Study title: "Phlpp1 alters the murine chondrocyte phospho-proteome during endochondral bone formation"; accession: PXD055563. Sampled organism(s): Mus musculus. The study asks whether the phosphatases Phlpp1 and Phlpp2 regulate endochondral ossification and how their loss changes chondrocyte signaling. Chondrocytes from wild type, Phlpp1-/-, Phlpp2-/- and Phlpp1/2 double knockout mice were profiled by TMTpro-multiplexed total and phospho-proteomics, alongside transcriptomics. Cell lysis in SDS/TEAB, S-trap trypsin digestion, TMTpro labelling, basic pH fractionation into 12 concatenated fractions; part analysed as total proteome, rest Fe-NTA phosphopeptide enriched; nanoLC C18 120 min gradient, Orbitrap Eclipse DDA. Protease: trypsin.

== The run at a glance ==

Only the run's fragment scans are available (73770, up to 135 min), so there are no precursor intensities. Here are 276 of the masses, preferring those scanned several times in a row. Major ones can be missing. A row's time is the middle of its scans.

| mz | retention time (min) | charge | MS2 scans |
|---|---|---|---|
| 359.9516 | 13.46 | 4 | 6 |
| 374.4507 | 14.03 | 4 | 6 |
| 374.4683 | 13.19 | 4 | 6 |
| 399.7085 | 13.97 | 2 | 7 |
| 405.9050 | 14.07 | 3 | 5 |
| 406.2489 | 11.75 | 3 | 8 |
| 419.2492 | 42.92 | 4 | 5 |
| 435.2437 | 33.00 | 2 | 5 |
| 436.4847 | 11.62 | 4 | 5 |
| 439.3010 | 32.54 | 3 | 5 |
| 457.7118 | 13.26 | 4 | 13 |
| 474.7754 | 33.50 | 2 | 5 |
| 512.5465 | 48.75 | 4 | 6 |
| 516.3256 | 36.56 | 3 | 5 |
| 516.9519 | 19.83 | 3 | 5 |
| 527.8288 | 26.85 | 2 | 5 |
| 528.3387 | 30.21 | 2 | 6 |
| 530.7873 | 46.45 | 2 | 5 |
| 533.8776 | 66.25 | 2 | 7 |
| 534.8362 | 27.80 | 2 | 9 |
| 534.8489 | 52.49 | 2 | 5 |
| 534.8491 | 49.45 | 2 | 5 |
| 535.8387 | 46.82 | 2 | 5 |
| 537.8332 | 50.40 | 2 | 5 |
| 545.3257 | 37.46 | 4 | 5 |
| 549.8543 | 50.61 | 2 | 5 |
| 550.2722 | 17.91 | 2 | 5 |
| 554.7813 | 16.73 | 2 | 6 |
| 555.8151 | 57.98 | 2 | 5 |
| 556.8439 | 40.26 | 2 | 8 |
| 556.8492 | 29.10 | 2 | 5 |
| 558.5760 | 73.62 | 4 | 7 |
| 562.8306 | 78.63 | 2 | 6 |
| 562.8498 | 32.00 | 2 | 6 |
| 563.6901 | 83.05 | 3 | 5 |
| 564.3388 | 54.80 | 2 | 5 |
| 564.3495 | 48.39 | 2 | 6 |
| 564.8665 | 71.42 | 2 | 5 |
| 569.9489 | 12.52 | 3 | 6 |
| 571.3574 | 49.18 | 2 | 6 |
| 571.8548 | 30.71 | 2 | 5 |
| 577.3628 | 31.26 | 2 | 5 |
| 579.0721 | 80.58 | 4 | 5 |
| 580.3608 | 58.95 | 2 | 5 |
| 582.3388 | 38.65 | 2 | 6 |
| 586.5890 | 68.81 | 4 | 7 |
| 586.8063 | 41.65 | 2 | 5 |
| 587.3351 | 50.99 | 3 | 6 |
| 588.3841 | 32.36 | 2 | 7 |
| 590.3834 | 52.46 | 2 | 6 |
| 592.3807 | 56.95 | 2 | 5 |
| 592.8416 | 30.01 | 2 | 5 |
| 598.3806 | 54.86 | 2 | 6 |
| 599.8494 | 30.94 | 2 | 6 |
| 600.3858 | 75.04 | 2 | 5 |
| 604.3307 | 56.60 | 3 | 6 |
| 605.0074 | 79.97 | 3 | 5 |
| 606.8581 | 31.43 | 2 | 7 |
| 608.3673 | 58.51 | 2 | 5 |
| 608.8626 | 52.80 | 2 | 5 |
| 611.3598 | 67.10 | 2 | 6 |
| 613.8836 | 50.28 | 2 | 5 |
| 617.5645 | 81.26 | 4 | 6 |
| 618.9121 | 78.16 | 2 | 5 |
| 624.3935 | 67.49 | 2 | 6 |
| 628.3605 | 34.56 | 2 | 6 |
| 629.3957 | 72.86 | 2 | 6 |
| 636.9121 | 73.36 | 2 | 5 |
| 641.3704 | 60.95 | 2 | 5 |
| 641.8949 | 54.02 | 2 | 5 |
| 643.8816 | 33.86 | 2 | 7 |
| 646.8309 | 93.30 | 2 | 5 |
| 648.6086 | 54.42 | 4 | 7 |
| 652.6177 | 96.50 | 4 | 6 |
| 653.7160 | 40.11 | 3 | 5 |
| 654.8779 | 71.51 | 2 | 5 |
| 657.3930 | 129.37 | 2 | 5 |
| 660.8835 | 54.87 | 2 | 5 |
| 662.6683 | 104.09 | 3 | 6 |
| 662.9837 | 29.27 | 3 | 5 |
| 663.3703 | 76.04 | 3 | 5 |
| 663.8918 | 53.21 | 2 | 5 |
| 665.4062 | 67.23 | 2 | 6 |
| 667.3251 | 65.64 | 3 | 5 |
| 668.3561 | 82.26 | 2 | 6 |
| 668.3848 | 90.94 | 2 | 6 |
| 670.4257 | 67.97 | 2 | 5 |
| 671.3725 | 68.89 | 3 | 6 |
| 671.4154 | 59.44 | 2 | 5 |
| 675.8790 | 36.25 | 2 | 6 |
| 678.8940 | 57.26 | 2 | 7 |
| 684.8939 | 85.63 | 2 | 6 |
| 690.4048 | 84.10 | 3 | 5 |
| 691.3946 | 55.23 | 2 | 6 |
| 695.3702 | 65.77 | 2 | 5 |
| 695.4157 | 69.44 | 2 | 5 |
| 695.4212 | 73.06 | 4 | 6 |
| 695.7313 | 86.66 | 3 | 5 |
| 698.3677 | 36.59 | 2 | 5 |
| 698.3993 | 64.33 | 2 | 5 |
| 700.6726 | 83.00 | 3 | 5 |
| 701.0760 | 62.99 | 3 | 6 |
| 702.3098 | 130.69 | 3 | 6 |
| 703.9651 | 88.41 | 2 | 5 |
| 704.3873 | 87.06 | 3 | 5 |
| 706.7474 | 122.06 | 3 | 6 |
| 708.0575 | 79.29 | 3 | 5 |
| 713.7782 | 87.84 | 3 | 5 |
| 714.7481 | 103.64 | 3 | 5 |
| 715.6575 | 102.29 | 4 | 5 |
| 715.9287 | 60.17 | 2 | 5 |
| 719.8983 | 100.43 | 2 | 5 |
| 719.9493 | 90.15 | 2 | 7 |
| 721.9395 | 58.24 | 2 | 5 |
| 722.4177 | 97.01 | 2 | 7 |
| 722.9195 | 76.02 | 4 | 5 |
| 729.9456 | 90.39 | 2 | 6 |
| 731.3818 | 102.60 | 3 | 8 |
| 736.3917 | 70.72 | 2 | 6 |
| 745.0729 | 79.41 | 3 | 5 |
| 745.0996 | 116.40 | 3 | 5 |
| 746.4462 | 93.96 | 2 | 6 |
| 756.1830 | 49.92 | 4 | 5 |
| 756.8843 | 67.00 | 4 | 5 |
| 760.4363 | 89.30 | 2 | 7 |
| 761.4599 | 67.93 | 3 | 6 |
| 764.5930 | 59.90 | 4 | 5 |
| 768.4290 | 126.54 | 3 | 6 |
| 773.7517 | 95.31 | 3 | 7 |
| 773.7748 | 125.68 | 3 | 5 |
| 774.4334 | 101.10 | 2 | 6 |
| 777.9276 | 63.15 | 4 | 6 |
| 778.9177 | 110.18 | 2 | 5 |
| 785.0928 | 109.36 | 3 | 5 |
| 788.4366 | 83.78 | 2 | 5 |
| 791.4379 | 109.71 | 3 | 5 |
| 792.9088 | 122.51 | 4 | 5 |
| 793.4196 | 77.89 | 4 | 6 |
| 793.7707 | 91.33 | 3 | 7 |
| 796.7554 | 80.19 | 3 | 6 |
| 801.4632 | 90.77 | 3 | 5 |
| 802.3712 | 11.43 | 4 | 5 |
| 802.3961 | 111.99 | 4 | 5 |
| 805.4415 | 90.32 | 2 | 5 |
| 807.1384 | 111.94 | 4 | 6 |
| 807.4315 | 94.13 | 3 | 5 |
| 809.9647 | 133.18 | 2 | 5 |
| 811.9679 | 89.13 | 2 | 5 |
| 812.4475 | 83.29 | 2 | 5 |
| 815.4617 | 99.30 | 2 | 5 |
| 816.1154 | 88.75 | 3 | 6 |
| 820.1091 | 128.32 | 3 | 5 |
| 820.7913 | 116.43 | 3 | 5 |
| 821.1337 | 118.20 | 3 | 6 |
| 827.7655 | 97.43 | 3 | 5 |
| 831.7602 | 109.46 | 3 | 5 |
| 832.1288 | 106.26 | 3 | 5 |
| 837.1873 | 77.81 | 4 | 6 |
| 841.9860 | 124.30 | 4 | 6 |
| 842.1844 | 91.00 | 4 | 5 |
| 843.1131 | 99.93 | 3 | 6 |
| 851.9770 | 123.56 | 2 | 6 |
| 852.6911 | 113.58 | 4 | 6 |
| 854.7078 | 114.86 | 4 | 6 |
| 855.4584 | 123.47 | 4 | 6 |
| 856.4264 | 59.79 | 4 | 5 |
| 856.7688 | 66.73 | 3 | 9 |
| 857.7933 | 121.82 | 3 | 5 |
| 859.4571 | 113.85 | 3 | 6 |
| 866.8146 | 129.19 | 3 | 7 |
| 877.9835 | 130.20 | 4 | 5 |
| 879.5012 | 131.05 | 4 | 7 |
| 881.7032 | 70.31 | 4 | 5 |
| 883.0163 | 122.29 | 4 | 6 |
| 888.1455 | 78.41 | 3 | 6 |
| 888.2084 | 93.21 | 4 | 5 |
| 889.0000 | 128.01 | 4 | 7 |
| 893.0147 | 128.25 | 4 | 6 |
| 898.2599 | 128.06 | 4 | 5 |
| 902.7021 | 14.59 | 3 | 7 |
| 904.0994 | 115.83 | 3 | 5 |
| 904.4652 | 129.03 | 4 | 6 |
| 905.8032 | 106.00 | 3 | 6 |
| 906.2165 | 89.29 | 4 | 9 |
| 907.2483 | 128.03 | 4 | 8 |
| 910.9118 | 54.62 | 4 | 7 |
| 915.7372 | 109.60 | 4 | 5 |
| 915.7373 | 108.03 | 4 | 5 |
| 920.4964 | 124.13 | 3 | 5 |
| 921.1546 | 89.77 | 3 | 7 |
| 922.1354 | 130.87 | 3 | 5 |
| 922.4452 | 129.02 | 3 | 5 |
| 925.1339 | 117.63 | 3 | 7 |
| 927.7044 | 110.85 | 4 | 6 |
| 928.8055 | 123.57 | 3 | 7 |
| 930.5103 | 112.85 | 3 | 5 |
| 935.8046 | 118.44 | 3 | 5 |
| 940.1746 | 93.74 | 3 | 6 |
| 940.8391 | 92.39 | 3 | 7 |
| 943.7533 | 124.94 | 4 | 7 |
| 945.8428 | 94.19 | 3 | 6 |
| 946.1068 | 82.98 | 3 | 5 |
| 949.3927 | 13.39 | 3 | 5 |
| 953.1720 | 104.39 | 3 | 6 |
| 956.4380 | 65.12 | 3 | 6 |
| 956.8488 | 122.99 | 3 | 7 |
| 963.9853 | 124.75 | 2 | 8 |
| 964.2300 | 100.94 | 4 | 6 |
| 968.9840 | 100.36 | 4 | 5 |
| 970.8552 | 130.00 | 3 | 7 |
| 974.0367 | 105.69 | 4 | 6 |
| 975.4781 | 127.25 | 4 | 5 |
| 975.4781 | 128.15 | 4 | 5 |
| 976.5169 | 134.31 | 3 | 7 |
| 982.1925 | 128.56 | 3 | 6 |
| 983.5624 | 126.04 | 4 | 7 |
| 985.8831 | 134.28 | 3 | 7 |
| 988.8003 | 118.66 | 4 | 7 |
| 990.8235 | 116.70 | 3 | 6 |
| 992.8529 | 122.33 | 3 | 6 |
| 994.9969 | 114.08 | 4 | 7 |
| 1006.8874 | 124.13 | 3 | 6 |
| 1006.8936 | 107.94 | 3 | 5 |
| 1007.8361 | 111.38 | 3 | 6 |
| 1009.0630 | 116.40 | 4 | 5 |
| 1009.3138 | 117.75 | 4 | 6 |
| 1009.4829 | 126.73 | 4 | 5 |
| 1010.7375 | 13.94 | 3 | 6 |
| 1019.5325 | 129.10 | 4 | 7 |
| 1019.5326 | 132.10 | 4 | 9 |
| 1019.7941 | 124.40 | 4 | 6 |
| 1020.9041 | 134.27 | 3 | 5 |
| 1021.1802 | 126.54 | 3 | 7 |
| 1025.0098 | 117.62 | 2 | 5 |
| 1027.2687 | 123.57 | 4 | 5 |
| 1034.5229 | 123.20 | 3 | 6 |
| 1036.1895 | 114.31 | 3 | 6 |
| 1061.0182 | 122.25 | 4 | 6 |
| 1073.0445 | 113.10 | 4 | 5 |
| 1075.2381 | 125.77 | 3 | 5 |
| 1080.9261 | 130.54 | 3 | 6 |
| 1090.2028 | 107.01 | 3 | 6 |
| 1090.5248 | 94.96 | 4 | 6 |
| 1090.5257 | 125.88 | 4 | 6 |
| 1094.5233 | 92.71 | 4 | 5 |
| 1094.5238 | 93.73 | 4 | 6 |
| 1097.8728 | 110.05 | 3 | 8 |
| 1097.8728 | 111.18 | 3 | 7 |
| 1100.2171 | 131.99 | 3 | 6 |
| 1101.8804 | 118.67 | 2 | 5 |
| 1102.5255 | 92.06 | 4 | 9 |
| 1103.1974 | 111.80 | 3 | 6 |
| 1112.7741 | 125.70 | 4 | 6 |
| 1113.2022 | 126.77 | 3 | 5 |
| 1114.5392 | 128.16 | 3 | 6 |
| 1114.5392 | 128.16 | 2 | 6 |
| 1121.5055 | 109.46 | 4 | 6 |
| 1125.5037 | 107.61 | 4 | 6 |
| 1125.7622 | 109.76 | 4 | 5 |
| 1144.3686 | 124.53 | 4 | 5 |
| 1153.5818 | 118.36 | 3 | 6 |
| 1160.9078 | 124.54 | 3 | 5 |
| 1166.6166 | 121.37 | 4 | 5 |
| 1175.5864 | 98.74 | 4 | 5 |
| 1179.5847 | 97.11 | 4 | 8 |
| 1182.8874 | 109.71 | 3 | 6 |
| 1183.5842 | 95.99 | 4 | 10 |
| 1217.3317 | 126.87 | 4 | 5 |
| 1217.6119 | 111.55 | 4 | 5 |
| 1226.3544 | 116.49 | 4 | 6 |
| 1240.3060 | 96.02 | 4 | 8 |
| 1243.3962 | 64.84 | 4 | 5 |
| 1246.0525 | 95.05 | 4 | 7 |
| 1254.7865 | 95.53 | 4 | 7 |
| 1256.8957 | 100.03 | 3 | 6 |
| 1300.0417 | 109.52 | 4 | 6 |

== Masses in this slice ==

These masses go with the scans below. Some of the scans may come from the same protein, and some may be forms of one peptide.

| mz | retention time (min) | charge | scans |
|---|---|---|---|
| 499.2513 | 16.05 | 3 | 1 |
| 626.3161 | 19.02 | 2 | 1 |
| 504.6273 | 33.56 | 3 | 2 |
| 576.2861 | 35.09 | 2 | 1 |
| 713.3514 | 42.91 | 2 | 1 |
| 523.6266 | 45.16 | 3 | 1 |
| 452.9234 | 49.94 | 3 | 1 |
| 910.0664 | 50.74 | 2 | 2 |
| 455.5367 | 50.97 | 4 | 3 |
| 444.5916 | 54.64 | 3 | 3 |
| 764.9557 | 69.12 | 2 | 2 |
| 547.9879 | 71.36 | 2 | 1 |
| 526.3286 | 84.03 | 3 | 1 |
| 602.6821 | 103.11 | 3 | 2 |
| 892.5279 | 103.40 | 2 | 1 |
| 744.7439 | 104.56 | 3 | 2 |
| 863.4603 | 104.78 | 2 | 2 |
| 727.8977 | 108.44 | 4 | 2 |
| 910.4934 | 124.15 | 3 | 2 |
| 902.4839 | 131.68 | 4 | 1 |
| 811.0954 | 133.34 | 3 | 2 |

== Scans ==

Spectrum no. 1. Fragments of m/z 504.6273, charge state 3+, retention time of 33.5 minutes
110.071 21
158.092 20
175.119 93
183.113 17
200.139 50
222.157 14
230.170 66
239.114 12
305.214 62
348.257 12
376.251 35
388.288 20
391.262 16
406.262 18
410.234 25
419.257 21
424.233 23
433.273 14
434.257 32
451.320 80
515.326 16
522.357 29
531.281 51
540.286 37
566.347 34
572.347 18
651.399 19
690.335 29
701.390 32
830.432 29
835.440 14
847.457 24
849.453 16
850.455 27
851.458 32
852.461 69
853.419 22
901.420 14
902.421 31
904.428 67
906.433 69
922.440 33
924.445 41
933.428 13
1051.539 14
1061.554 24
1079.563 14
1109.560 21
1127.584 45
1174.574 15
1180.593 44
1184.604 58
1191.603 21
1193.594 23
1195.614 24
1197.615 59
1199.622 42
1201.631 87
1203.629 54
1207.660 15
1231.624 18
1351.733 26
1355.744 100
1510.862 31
Peak labels:
451.32  y1 +K(tmtpro)
566.35  y2 +D
376.25  b1 +(tmtpro)-A
847.46  b5
424.23  b5²⁺
1061.55  b7 +VD
531.28  b7²⁺
515.33  b2-NH3
572.35  b3-NH3
701.39  b4-NH3
830.43  b5-NH3
348.26  a1
305.21  cleaved tag
Top hit: (tmtpro)-ARGEEVDK(tmtpro)
ID confidence: 99%

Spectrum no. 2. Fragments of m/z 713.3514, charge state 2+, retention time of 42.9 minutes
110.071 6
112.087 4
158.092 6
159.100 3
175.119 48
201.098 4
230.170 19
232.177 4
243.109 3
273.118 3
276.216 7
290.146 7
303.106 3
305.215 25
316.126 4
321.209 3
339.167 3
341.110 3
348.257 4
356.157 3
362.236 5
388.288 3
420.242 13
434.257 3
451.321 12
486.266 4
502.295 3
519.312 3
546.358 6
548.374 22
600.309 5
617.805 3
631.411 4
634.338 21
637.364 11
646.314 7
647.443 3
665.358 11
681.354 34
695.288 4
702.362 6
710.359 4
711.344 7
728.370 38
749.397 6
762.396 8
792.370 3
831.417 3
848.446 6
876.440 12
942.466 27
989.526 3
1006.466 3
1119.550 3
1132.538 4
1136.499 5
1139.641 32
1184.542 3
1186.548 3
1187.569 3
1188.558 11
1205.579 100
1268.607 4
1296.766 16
Peak labels:
175.12  y1 +R
290.15  y2 +D
792.37  y6
1006.47  y8 +VD
420.24  b1 +(tmtpro)-D
519.31  b2 +V
634.34  b3 +D
762.40  b4 +Q
876.44  b5 +N
989.53  b6 +L
158.09  y1-NH3
273.12  y2-NH3
486.27  y4-CH4SO
600.31  y5-CH4SO
728.37  y6-CH4SO
942.47  y8-CH4SO
848.45  a5
681.35  precursor-CH4SO²⁺
112.09  immonium R-NH3
305.22  cleaved tag
Top hit: (tmtpro)-DVDQNLM(ox)DR
ID confidence: 99%

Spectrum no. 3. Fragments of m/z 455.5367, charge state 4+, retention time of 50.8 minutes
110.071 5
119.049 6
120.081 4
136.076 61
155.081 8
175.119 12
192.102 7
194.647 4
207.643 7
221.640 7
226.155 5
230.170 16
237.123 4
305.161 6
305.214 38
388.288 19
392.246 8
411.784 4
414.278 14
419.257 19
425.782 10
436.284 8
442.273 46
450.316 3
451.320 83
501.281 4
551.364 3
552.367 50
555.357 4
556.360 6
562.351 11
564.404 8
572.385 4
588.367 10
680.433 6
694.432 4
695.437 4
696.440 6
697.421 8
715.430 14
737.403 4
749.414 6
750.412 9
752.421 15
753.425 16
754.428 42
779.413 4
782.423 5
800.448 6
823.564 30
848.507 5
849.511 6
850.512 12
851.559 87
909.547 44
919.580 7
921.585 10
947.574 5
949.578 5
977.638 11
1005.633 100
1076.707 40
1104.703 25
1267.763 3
Peak labels:
451.32  y1 +K(tmtpro)
552.37  y2 +T
715.43  y3 +Y
419.26  b1 +(tmtpro)-N
851.56  b2 +K(tmtpro)
1005.63  b4 +PG
1104.70  b5 +V
1267.76  b6 +Y
697.42  y3-H2O
823.56  a2
977.64  a4
1076.71  a5
155.08  int. PG
136.08  immonium Y
305.21  cleaved tag
Top hit: (tmtpro)-NK(tmtpro)PGVYTK(tmtpro)
ID confidence: 99%

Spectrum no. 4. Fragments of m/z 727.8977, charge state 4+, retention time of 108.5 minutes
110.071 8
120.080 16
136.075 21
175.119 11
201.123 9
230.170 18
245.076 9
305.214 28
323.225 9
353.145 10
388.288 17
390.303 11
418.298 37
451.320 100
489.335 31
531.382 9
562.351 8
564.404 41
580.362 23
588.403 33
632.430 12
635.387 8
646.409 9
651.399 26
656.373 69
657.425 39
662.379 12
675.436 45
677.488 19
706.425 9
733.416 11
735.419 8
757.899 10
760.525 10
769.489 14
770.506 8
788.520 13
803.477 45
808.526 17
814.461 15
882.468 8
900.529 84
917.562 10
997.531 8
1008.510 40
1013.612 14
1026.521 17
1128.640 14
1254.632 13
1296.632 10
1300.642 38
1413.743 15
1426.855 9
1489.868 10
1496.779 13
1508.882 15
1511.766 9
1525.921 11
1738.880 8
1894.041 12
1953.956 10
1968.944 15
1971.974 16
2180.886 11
Peak labels:
451.32  y1 +K(tmtpro)
564.40  y2 +I
677.49  y3 +L
418.30  b1 +(tmtpro)-I
531.38  b2 +I
632.43  b3 +T
769.49  b4 +H
1128.64  b7 +PN(deam)F
1413.74  b10 +NGN
757.90  b11²⁺ +T
1971.97  b15
760.53  y4-CH4SO
882.47  y13-NH3²⁺
1496.78  b11-H2O
1953.96  b15-H2O
390.30  a1
110.07  immonium H
120.08  immonium F
305.21  cleaved tag
Top hit: (tmtpro)-IITHPN(deam)FNGNTLDNDIM(ox)LIK(tmtpro)
ID confidence: 55%
Competing matches: (tmtpro)-IITHPNFN(deam)GNTLDNDIM(ox)LIK(tmtpro), probability 35%; (tmtpro)-IITHPNFNGN(deam)TLDNDIM(ox)LIK(tmtpro), probability 5%

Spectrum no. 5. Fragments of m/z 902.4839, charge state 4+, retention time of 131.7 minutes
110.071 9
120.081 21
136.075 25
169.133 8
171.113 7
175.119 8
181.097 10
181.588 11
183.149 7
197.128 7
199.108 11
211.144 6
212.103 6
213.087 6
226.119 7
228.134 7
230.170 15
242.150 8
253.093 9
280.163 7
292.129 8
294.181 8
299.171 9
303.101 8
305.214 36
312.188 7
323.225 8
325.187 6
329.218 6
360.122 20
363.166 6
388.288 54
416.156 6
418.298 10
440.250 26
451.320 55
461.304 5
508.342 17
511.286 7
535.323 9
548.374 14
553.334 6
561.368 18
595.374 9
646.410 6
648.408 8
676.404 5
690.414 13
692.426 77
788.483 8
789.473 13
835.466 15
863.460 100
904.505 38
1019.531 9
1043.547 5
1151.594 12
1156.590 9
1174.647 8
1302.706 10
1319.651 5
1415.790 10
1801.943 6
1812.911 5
Peak labels:
451.32  y1 +K(tmtpro)
508.34  y2 +G
595.37  y3 +S
692.43  y4 +P
904.51  y6 +PD
1019.53  y7 +D
1156.59  y8 +H
1319.65  y9 +Y
1801.94  y14
303.10  b2 +(ac)-ME
360.12  b3 +G
863.46  b5 +AK(tmtpro)
1174.65  b8 +PTL
1302.71  b9 +Q
1415.79  b10 +L
1043.55  b7-H2O
835.47  a5
171.11  int. AV
181.10  int. PT-H2O
199.11  int. PT
213.09  int. DP
228.13  int. VQ
242.15  int. LQ
253.09  int. HD
292.13  int. YQ
299.17  int. QAV
363.17  int. YQA
416.16  int. YHD
440.25  int. PTLQ
553.33  int. PTLQL
561.37  int. GAK(tmtpro)
690.41  int. EGAK(tmtpro)
110.07  immonium H
136.08  immonium Y
305.21  cleaved tag
Top hit: (ac)-MEGAK(tmtpro)PTLQLVYQAVQALYHDPDPSGK(tmtpro)
ID confidence: 99%

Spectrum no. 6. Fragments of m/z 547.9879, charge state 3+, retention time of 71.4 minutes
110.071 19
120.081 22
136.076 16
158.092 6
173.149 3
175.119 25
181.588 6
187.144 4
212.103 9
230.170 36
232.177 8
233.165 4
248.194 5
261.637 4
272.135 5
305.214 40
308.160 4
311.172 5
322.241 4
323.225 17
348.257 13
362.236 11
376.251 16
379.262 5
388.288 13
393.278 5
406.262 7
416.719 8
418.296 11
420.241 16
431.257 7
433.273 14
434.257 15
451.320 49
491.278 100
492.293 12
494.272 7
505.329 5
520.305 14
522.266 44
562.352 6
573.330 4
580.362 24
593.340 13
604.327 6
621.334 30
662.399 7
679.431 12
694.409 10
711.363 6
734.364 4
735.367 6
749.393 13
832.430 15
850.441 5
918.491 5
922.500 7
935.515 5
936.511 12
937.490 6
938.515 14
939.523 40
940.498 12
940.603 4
Peak labels:
451.32  y1 +K(tmtpro)
580.36  y2 +E
679.43  y3 +V
362.24  b1 +(tmtpro)-G
522.27  b2 +C(cam)
621.33  b3 +V
749.39  b4 +Q
850.44  b5 +T
562.35  y2-H2O
662.40  y3-NH3
832.43  b5-H2O
494.27  a2
593.34  a3
305.21  cleaved tag
Top hit: (tmtpro)-GC(cam)VQTLVEK(tmtpro)
ID confidence: 99%

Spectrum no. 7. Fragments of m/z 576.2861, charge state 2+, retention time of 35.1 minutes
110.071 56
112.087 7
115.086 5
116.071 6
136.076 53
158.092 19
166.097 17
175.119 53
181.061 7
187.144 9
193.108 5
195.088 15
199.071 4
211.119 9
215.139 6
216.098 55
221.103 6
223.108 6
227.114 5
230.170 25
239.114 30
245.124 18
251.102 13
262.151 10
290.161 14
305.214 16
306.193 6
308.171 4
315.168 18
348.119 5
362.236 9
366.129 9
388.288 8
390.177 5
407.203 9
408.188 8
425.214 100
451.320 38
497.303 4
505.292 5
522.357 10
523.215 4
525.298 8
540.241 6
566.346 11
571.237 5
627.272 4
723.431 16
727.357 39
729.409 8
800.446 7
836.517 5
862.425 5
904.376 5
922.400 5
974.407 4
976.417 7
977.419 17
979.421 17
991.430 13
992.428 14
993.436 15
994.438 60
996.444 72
Peak labels:
175.12  y1 +R
262.15  y2 +S
425.21  y3 +Y
540.24  y4 +D
627.27  y5 +S
362.24  b1 +(tmtpro)-G
525.30  b2 +Y
727.36  b4 +SD
158.09  y1-NH3
245.12  y2-NH3
407.20  y3-H2O
408.19  y3-NH3
523.22  y4-NH3
497.30  a2
348.12  int. YSD-H2O
366.13  int. YSD
112.09  immonium R-NH3
136.08  immonium Y
305.21  cleaved tag
Top hit: (tmtpro)-GYSDYSR
ID confidence: 99%

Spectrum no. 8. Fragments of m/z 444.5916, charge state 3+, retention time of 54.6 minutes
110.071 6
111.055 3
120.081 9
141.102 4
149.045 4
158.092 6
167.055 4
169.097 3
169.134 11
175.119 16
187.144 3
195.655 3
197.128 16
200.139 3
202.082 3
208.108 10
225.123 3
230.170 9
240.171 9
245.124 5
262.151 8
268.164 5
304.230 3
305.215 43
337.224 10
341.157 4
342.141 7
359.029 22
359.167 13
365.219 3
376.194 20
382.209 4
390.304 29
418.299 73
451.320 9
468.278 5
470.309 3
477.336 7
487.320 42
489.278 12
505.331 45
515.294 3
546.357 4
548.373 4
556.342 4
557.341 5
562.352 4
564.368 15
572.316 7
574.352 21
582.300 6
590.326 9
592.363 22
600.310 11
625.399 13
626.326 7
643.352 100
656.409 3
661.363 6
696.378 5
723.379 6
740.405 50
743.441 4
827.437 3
Peak labels: nothing assigned
Top hit: no reliable match

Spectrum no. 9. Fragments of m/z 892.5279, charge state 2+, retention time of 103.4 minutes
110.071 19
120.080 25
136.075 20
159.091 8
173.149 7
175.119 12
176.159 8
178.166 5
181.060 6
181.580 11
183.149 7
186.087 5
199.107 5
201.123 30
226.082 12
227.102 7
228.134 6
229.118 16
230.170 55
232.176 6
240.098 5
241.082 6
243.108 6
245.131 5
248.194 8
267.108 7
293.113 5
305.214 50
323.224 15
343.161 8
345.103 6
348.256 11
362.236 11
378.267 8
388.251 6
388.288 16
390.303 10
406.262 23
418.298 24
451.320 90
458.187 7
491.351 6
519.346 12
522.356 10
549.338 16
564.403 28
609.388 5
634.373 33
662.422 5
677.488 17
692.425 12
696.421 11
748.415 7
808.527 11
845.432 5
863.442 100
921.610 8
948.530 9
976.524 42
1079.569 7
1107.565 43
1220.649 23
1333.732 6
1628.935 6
Peak labels:
451.32  y1 +K(tmtpro)
564.40  y2 +I
677.49  y3 +L
808.53  y4 +M
921.61  y5 +I
406.26  b1 +(tmtpro)-T
519.35  b2 +L
634.37  b3 +D
748.42  b4 +N
863.44  b5 +D
976.52  b6 +I
1107.57  b7 +M
1220.65  b8 +L
1333.73  b9 +I
845.43  b5-H2O
378.27  a1
491.35  a2
948.53  a6
1079.57  a7
201.12  int. LD-CO
229.12  int. LD
245.13  int. IM
343.16  int. LDN
345.10  int. DND
458.19  int. LDND
305.21  cleaved tag
Top hit: (tmtpro)-TLDNDIMLIK(tmtpro)
ID confidence: 99%

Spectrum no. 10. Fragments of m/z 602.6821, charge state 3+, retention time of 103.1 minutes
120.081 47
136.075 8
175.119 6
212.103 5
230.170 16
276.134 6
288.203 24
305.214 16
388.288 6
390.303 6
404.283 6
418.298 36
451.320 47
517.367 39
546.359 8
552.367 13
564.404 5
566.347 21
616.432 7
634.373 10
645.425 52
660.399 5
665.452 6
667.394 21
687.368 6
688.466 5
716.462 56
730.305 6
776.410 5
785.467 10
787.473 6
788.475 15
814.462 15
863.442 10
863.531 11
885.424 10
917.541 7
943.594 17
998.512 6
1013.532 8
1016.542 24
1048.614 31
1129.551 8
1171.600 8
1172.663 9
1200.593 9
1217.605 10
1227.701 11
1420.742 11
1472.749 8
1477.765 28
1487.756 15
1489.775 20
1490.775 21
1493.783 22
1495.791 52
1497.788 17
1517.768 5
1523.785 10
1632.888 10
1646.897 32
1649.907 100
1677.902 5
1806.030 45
Peak labels:
451.32  y1 +K(tmtpro)
566.35  y2 +D
667.39  y3 +T
814.46  y4 +F
418.30  b1 +(tmtpro)-L
517.37  b2 +V
645.43  b3 +Q
716.46  b4 +A
863.53  b5 +F
390.30  a1
688.47  a4
120.08  immonium F
305.21  cleaved tag
Top hit: (tmtpro)-LVQAFQFTDK(tmtpro) with an M+1 precursor
ID confidence: 90%

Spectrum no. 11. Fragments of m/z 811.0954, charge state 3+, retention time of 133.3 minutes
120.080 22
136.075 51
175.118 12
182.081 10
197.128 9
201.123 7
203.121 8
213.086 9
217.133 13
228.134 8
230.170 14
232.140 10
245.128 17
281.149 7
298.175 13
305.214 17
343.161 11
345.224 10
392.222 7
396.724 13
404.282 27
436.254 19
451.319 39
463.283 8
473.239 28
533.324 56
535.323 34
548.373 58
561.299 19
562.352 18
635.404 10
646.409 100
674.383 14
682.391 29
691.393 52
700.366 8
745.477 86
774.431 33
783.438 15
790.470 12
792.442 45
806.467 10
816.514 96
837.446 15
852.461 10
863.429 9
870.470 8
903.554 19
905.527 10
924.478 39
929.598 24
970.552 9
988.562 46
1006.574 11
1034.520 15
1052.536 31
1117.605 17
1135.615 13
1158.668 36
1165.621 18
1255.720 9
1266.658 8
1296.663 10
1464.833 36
Peak labels:
175.12  y1 +R
232.14  y2 +G
345.22  y3 +I
561.30  y5 +SE
674.38  y6 +I
837.45  y7 +Y
924.48  y8 +S
1052.54  y9 +Q
1165.62  y10 +L
1296.66  y11 +M
463.28  b2 +(tmtpro)-AS
562.35  b3 +V
691.39  b4 +E
792.44  b5 +T
905.53  b6 +L
1006.57  b7 +T
1135.62  b8 +E
1266.66  b9 +M
1034.52  y9-H2O
774.43  b5-H2O
988.56  b7-H2O
1117.61  b8-H2O
136.08  immonium Y
305.21  cleaved tag
Top hit: (tmtpro)-ASVETLTEMLQSYISEIGR
ID confidence: 99%

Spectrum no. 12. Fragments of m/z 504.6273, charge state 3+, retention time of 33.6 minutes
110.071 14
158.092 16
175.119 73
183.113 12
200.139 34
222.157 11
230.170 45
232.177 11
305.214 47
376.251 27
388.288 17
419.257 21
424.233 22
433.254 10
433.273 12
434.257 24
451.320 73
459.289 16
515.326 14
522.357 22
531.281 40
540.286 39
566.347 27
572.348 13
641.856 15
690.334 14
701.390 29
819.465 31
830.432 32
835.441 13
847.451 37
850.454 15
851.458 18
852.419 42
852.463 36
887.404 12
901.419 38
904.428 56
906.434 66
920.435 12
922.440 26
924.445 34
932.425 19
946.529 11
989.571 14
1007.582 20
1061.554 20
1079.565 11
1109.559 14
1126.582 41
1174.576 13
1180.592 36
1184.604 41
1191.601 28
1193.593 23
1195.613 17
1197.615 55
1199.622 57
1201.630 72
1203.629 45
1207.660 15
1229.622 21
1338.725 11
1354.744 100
The same precursor as scan 1 and at about the same time. Shared peaks include that scan's b1, b5, b5²⁺, b7, b7²⁺, y1 and y2.
Peak labels:
451.32  y1 +K(tmtpro)
566.35  y2 +D
376.25  b1 +(tmtpro)-A
847.45  b5
424.23  b5²⁺
946.53  b6 +V
1061.55  b7 +D
531.28  b7²⁺
515.33  b2-NH3
572.35  b3-NH3
701.39  b4-NH3
830.43  b5-NH3
819.47  a5
305.21  cleaved tag
Top hit: (tmtpro)-ARGEEVDK(tmtpro)
ID confidence: 99%

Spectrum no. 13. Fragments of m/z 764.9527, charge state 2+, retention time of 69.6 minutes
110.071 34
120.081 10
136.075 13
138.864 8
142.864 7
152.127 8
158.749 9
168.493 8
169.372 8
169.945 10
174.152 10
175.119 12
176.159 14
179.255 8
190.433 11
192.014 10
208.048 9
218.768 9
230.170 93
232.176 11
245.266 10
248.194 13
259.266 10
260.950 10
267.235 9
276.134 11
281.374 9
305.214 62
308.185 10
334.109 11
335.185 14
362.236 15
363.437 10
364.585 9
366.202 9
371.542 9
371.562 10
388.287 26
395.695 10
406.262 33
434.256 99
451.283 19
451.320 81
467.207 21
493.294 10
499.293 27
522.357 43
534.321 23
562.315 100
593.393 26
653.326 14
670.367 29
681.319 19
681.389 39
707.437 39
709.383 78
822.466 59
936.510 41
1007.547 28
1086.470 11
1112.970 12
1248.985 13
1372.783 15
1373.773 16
Peak labels:
451.32  y1 +K(tmtpro)
522.36  y2 +A
593.39  y3 +A
707.44  y4 +N
434.26  b1 +(tmtpro)-E
562.32  b2 +Q
709.38  b3 +F
822.47  b4 +I
936.51  b5 +N
1007.55  b6 +A
406.26  a1
534.32  a2
681.39  a3
276.13  int. QF
120.08  immonium F
305.21  cleaved tag
Top hit: (tmtpro)-EQFINAAK(tmtpro)
ID confidence: 99%

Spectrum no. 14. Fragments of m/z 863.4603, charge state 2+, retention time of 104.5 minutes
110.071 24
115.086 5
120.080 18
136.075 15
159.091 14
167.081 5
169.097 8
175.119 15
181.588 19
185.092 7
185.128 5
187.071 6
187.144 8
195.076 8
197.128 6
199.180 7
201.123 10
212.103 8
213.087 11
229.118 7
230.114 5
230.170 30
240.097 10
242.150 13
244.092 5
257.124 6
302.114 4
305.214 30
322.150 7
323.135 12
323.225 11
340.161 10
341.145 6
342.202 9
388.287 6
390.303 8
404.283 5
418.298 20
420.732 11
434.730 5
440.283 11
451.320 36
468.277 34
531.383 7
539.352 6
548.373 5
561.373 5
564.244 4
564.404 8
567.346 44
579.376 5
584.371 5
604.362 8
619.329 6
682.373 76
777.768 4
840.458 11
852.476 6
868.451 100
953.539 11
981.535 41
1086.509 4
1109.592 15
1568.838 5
Peak labels:
468.28  b1 +(tmtpro)-Y
567.35  b2 +V
682.37  b3 +N(deam)
868.45  b4 +W
981.54  b5 +I
1109.59  b6 +Q
187.07  y2-NH3
257.12  y3-H2O
840.46  y8-H2O
440.28  a1
539.35  a2
953.54  a5
185.13  int. IA
212.10  int. QT-H2O
230.11  int. QT
242.15  int. IQ
302.11  int. N(deam)W
136.08  immonium Y
159.09  immonium W
305.21  cleaved tag
Top hit: (tmtpro)-YVN(deam)WIQQTIAAN
ID confidence: 99%

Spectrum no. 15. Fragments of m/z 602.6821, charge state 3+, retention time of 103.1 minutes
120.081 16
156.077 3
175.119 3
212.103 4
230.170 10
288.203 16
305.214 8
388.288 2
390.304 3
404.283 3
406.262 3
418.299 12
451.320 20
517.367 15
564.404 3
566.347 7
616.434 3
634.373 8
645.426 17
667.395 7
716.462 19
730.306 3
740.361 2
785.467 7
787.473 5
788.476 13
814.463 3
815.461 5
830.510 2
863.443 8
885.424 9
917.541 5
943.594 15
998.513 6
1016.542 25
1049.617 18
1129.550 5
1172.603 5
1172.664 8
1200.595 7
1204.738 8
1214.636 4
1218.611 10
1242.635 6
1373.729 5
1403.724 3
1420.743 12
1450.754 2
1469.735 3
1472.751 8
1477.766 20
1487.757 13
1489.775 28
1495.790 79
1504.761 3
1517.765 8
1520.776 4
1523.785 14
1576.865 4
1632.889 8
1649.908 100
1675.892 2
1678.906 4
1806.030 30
Peak labels:
451.32  y1 +K(tmtpro)
564.40  y2 +I
1172.66  y7
406.26  b1 +(tmtpro)-T
634.37  b3 +LD
885.42  b5 +ND(na)
998.51  b6 +I
1129.55  b7 +M
1242.64  b8 +L
1214.64  a8
1806.03  precursor
305.21  cleaved tag
Top hit: (tmtpro)-TLDNDIMLIK(tmtpro) and a sodium ion in place of a proton (+21.982 Da), position not fixed by the fragments
ID confidence: 40%
Competing matches: another sequence or form, probability 60%

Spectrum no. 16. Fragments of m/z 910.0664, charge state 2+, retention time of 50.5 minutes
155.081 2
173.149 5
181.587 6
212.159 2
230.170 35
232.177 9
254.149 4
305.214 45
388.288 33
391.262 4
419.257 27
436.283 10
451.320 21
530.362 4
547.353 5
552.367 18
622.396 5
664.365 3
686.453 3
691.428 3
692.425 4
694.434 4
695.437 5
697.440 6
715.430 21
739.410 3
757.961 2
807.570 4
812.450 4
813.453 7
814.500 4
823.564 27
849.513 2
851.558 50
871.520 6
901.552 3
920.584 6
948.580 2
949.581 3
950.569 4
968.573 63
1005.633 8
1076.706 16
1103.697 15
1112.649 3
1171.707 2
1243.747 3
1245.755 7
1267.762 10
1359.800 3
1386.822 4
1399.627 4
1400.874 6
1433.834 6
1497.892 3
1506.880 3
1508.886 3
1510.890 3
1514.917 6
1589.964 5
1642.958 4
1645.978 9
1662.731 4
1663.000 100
Same neutral mass as scan 3, at another charge and at about the same time. Shared peaks include scan 3's b1, b2, b4, b6, y1, y2 and y3.
Peak labels:
451.32  y1 +K(tmtpro)
552.37  y2 +T
715.43  y3 +Y
814.50  y4 +V
871.52  y5 +G
968.57  y6 +P
1400.87  y7 +K(tmtpro)
419.26  b1 +(tmtpro)-N
851.56  b2 +K(tmtpro)
1005.63  b4 +PG
1267.76  b6 +VY
950.57  y6-H2O
692.43  y7-NH3²⁺
391.26  a1
823.56  a2
901.55  precursor-NH3²⁺
254.15  int. PGV
686.45  int. K(tmtpro)PGV
305.21  cleaved tag
Top hit: (tmtpro)-NK(tmtpro)PGVYTK(tmtpro)
ID confidence: 99%

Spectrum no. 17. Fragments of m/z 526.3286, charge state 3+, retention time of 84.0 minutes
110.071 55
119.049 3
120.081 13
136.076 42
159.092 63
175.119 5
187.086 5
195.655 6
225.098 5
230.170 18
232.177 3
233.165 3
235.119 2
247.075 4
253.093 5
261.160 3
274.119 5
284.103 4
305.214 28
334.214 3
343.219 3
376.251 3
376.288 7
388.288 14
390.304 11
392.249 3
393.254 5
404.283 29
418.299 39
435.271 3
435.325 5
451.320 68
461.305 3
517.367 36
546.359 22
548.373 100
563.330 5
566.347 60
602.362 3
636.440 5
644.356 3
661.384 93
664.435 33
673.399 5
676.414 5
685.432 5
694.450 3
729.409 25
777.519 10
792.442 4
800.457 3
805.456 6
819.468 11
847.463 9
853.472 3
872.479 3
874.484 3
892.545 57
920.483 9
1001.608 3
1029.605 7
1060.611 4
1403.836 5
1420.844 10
Peak labels:
451.32  y1 +K(tmtpro)
548.37  y2 +P
685.43  y3 +H
343.22  y3²⁺
800.46  y4 +D
1060.61  y6 +FL
404.28  b1 +(tmtpro)-V
517.37  b2 +L
664.44  b3 +F
777.52  b4 +L
892.55  b5 +D
1029.61  b6 +H
376.29  a1
636.44  a3
1001.61  a6
225.10  int. DH-CO
233.17  int. LF-CO
235.12  int. HP
253.09  int. DH
261.16  int. LF
110.07  immonium H
120.08  immonium F
305.21  cleaved tag
Top hit: (tmtpro)-VLFLDHPK(tmtpro)
ID confidence: 99%

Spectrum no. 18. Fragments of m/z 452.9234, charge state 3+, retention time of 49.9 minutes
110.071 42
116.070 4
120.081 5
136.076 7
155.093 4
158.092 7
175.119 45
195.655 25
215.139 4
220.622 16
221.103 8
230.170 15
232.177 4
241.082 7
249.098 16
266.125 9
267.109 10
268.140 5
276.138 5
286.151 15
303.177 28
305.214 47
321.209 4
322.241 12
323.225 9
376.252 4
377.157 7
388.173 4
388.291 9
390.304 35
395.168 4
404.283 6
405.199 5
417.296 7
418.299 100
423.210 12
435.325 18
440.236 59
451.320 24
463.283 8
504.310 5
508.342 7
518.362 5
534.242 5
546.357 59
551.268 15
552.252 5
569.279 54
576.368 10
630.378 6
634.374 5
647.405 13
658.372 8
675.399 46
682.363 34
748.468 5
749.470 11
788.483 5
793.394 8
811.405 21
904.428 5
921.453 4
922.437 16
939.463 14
Peak labels:
175.12  y1 +R
303.18  y2 +Q
440.24  y3 +H
220.62  y3²⁺
569.28  y4 +E
682.36  y5 +L
811.41  y6 +E
939.46  y7 +Q
418.30  b1 +(tmtpro)-I
546.36  b2 +Q
675.40  b3 +E
788.48  b4 +L
158.09  y1-NH3
286.15  y2-NH3
423.21  y3-NH3
551.27  y4-H2O
552.25  y4-NH3
276.14  y4-H2O²⁺
793.39  y6-H2O
921.45  y7-H2O
922.44  y7-NH3
658.37  b3-NH3
390.30  a1
518.36  a2
647.41  a3
249.10  int. EH-H2O
266.13  int. HQ
267.11  int. EH
377.16  int. EHQ-H2O
395.17  int. EHQ
110.07  immonium H
305.21  cleaved tag
Top hit: (tmtpro)-IQELEHQR
ID confidence: 99%

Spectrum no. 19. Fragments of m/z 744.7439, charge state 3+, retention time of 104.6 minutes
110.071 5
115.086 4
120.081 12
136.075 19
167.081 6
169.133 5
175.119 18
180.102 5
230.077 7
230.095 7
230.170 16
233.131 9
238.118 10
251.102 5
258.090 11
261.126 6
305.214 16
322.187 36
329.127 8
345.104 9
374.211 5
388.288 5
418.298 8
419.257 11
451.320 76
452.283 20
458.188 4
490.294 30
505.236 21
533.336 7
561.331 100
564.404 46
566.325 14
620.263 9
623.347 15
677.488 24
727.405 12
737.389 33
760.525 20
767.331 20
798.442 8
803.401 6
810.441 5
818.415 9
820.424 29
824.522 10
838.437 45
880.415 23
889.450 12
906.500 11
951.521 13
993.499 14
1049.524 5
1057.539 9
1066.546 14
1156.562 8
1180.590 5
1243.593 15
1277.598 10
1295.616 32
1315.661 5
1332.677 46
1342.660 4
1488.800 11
Compared with scan 9, this peptide measures about 448.17 Da heavier. The peaks in common include scan 9's y1, y2 and y3.
Peak labels:
451.32  y1 +K(tmtpro)
564.40  y2 +I
677.49  y3 +L
824.52  y4 +M(ox)
452.28  b1 +(tmtpro)-F
566.33  b2 +N
623.35  b3 +G
737.39  b4 +N
838.44  b5 +T
951.52  b6 +L
1066.55  b7 +D
1180.59  b8 +N
1295.62  b9 +D
760.53  y4-CH4SO
820.42  b5-H2O
1049.52  b7-NH3
1277.60  b9-H2O
810.44  a5
345.10  int. DND
374.21  int. IM(ox)L
458.19  int. LDND
120.08  immonium F
305.21  cleaved tag
Top hit: (tmtpro)-FNGNTLDNDIM(ox)LIK(tmtpro)
ID confidence: 99%

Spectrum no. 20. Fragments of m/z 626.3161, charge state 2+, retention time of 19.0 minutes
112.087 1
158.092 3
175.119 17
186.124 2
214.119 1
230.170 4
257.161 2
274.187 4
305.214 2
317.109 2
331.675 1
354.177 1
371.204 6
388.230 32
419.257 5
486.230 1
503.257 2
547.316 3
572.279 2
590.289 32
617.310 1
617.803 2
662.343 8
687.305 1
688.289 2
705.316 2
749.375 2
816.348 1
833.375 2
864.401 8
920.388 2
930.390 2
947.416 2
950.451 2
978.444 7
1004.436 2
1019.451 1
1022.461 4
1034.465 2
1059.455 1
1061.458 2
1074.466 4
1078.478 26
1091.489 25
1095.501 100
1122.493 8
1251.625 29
Peak labels:
175.12  y1 +R
274.19  y2 +V
388.23  y3 +N
503.26  y4 +D
590.29  y5 +S
705.32  y6 +D
833.38  y7 +Q
419.26  b1 +(tmtpro)-N
547.32  b2 +Q
662.34  b3 +D
749.38  b4 +S
864.40  b5 +D
978.44  b6 +N
158.09  y1-NH3
257.16  y2-NH3
371.20  y3-NH3
486.23  y4-NH3
572.28  y5-H2O
687.31  y6-H2O
688.29  y6-NH3
816.35  y7-NH3
950.45  a6
617.31  precursor-H2O²⁺
617.80  precursor-NH3²⁺
1251.63  precursor
317.11  int. SDN
112.09  immonium R-NH3
305.21  cleaved tag
Top hit: (tmtpro)-NQDSDNVR
ID confidence: 99%

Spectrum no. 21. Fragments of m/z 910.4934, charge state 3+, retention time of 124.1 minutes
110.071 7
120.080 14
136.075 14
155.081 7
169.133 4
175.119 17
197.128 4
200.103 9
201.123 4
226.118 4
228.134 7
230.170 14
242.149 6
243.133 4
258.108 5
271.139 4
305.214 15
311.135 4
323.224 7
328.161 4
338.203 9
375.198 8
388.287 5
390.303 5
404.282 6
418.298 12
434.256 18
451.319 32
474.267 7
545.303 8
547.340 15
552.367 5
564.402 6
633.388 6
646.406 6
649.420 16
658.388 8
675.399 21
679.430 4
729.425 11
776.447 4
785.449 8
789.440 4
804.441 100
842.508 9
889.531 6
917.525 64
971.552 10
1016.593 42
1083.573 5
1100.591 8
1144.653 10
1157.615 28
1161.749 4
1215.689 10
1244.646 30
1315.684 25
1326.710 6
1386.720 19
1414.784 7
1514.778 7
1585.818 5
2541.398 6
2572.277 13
Peak labels:
175.12  y1 +R
375.20  y3 +AE
474.27  y4 +V
545.30  y5 +A
658.39  y6 +L
729.43  y7 +A
842.51  y8 +L
971.55  y9 +E
1100.59  y10 +E
1157.62  y11 +G
1244.65  y12 +S
1315.68  y13 +A
1386.72  y14 +A
1514.78  y15 +Q
1585.82  y16 +A
434.26  b1 +(tmtpro)-E
547.34  b2 +L
675.40  b3 +Q
804.44  b4 +E
917.53  b5 +L
1016.59  b6 +V
1144.65  b7 +Q
1215.69  b8 +A
1414.78  b10 +QA
1083.57  y10-NH3
1326.71  b9-NH3
776.45  a4
889.53  a5
200.10  int. QA
228.13  int. VQ
242.15  int. LQ
243.13  int. EL
258.11  int. QE
271.14  int. AQA
328.16  int. QAQ
305.21  cleaved tag
Top hit: (tmtpro)-ELQELVQAQAASGEELALAVAER
ID confidence: 99%

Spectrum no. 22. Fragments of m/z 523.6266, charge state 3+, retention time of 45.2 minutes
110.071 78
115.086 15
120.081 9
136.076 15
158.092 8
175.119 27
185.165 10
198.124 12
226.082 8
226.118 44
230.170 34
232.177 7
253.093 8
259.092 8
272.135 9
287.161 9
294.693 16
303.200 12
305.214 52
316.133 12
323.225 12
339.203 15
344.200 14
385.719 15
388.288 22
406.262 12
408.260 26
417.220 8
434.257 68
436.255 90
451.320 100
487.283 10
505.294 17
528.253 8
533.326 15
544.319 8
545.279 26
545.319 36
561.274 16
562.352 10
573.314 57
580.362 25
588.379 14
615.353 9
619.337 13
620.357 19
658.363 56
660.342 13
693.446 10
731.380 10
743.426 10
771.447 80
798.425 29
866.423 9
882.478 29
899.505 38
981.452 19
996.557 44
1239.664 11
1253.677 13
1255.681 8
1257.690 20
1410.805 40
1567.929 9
Peak labels:
175.12  y1 +R
417.22  y3 +QN
545.28  y4 +Q
658.36  y5 +I
771.45  y6 +I
899.51  y7 +Q
996.56  y8 +P
436.26  b1 +(tmtpro)-M
573.31  b2 +H
287.16  b2²⁺
798.43  b4 +PQ
158.09  y1-NH3
272.14  y2-NH3
528.25  y4-NH3
882.48  y7-NH3
408.26  a1
545.32  a2
198.12  int. PQ-CO
226.12  int. PQ
339.20  int. PQI
110.07  immonium H
305.21  cleaved tag
Top hit: (tmtpro)-MHPQIIQQNR
ID confidence: 99%

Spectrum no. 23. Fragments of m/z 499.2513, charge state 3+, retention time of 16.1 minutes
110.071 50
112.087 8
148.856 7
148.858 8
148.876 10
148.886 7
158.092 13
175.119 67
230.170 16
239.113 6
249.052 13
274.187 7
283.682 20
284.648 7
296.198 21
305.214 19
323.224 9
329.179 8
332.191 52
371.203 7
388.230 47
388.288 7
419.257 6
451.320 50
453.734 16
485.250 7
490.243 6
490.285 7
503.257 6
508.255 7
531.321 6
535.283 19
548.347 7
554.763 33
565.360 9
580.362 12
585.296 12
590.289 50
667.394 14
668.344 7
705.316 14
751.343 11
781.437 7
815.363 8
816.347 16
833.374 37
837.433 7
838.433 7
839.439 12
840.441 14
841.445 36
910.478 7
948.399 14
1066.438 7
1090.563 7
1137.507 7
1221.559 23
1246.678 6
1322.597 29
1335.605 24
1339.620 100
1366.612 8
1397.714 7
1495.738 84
Compared with scan 20, this peptide measures about 244.11 Da heavier. Recurring here: that scan's y1, y2, y3, y4, y5, y6 and y7.
Peak labels:
175.12  y1 +R
274.19  y2 +V
388.23  y3 +N
503.26  y4 +D
590.29  y5 +S
705.32  y6 +D
833.37  y7 +Q
948.40  y8 +N(deam)
548.35  b2 +(tmtpro)-SR
332.19  b3²⁺ +N(deam)
453.73  b5²⁺ +QD
554.76  b7²⁺ +SD
158.09  y1-NH3
371.20  y3-NH3
485.25  y4-H2O
815.36  y7-H2O
816.35  y7-NH3
531.32  b2-NH3
1495.74  precursor
112.09  immonium R-NH3
305.21  cleaved tag
Top hit: (tmtpro)-SRN(deam)QDSDNVR
ID confidence: 99%

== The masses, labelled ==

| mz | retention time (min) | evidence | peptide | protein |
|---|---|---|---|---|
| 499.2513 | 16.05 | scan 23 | (tmtpro)-SRN(deam)QDSDNVR | Cwc22 |
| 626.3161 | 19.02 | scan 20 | (tmtpro)-NQDSDNVR | Cwc22 |
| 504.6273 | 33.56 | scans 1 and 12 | (tmtpro)-ARGEEVDK(tmtpro) | Cwc22 |
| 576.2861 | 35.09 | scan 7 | (tmtpro)-GYSDYSR | Cwc22 |
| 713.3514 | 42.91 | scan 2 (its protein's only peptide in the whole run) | (tmtpro)-DVDQNLM(ox)DR | Lamc1 (rests on one peptide) |
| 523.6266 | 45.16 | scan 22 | (tmtpro)-MHPQIIQQNR | Rexo4 |
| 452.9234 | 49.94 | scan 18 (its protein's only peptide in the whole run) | (tmtpro)-IQELEHQR | Rabgap1l (rests on one peptide) |
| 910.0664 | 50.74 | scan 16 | (tmtpro)-NK(tmtpro)PGVYTK(tmtpro) | Trypsin (P00761) of Sus scrofa, a contaminant |
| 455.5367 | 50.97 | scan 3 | (tmtpro)-NK(tmtpro)PGVYTK(tmtpro) | Trypsin (P00761) of Sus scrofa, a contaminant |
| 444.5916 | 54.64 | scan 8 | unknown | - |
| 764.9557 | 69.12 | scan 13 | (tmtpro)-EQFINAAK(tmtpro) | Trypsin (P00761) of Sus scrofa, a contaminant |
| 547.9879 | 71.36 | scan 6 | (tmtpro)-GC(cam)VQTLVEK(tmtpro) | Tnpo3 |
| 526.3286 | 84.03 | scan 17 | (tmtpro)-VLFLDHPK(tmtpro) | Rexo4 |
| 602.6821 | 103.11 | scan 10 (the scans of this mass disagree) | (tmtpro)-LVQAFQFTDK(tmtpro) with an M+1 precursor | Prdx1 |
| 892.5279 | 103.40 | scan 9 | (tmtpro)-TLDNDIMLIK(tmtpro) | Trypsin (P00761) of Sus scrofa, a contaminant |
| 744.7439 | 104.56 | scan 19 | (tmtpro)-FNGNTLDNDIM(ox)LIK(tmtpro) | Trypsin (P00761) of Sus scrofa, a contaminant |
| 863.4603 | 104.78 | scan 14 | (tmtpro)-YVN(deam)WIQQTIAAN | Trypsin (P00761) of Sus scrofa, a contaminant |
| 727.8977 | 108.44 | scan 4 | (tmtpro)-IITHPN(deam)FNGNTLDNDIM(ox)LIK(tmtpro) (site uncertain) | Trypsin (P00761) of Sus scrofa, a contaminant |
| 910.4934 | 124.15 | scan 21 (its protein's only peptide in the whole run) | (tmtpro)-ELQELVQAQAASGEELALAVAER | Rlbp1 (rests on one peptide) |
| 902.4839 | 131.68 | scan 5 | (ac)-MEGAK(tmtpro)PTLQLVYQAVQALYHDPDPSGK(tmtpro) | Tnpo3 |
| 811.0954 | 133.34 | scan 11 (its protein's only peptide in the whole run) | (tmtpro)-ASVETLTEMLQSYISEIGR | Taf8 (rests on one peptide) |

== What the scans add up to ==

- Scans 1, 7, 12, 20 and 23: 4 peptides of Pre-mRNA-splicing factor CWC22 homolog (Cwc22, Q8C5N3). These scans cover residues 43-49, 730-737 and 838-847 of its 908 residues.
- Scans 3, 4, 9, 13, 14, 16 and 19: 6 peptides of Trypsin (P00761, Sus scrofa), a common contaminant. These scans cover residues 70-97, 209-216 and 220-231 of its 231 residues. Scan 15 may belong here too.
- Scans 5 and 6: 2 peptides of Transportin-3 (Tnpo3, Q6P2B1). These scans cover residues 1-27 and 124-132 of its 923 residues.
- Scans 17 and 22: 2 peptides of RNA exonuclease 4 (Rexo4, Q6PAQ4). These scans cover residues 110-119 and 344-351 of its 432 residues.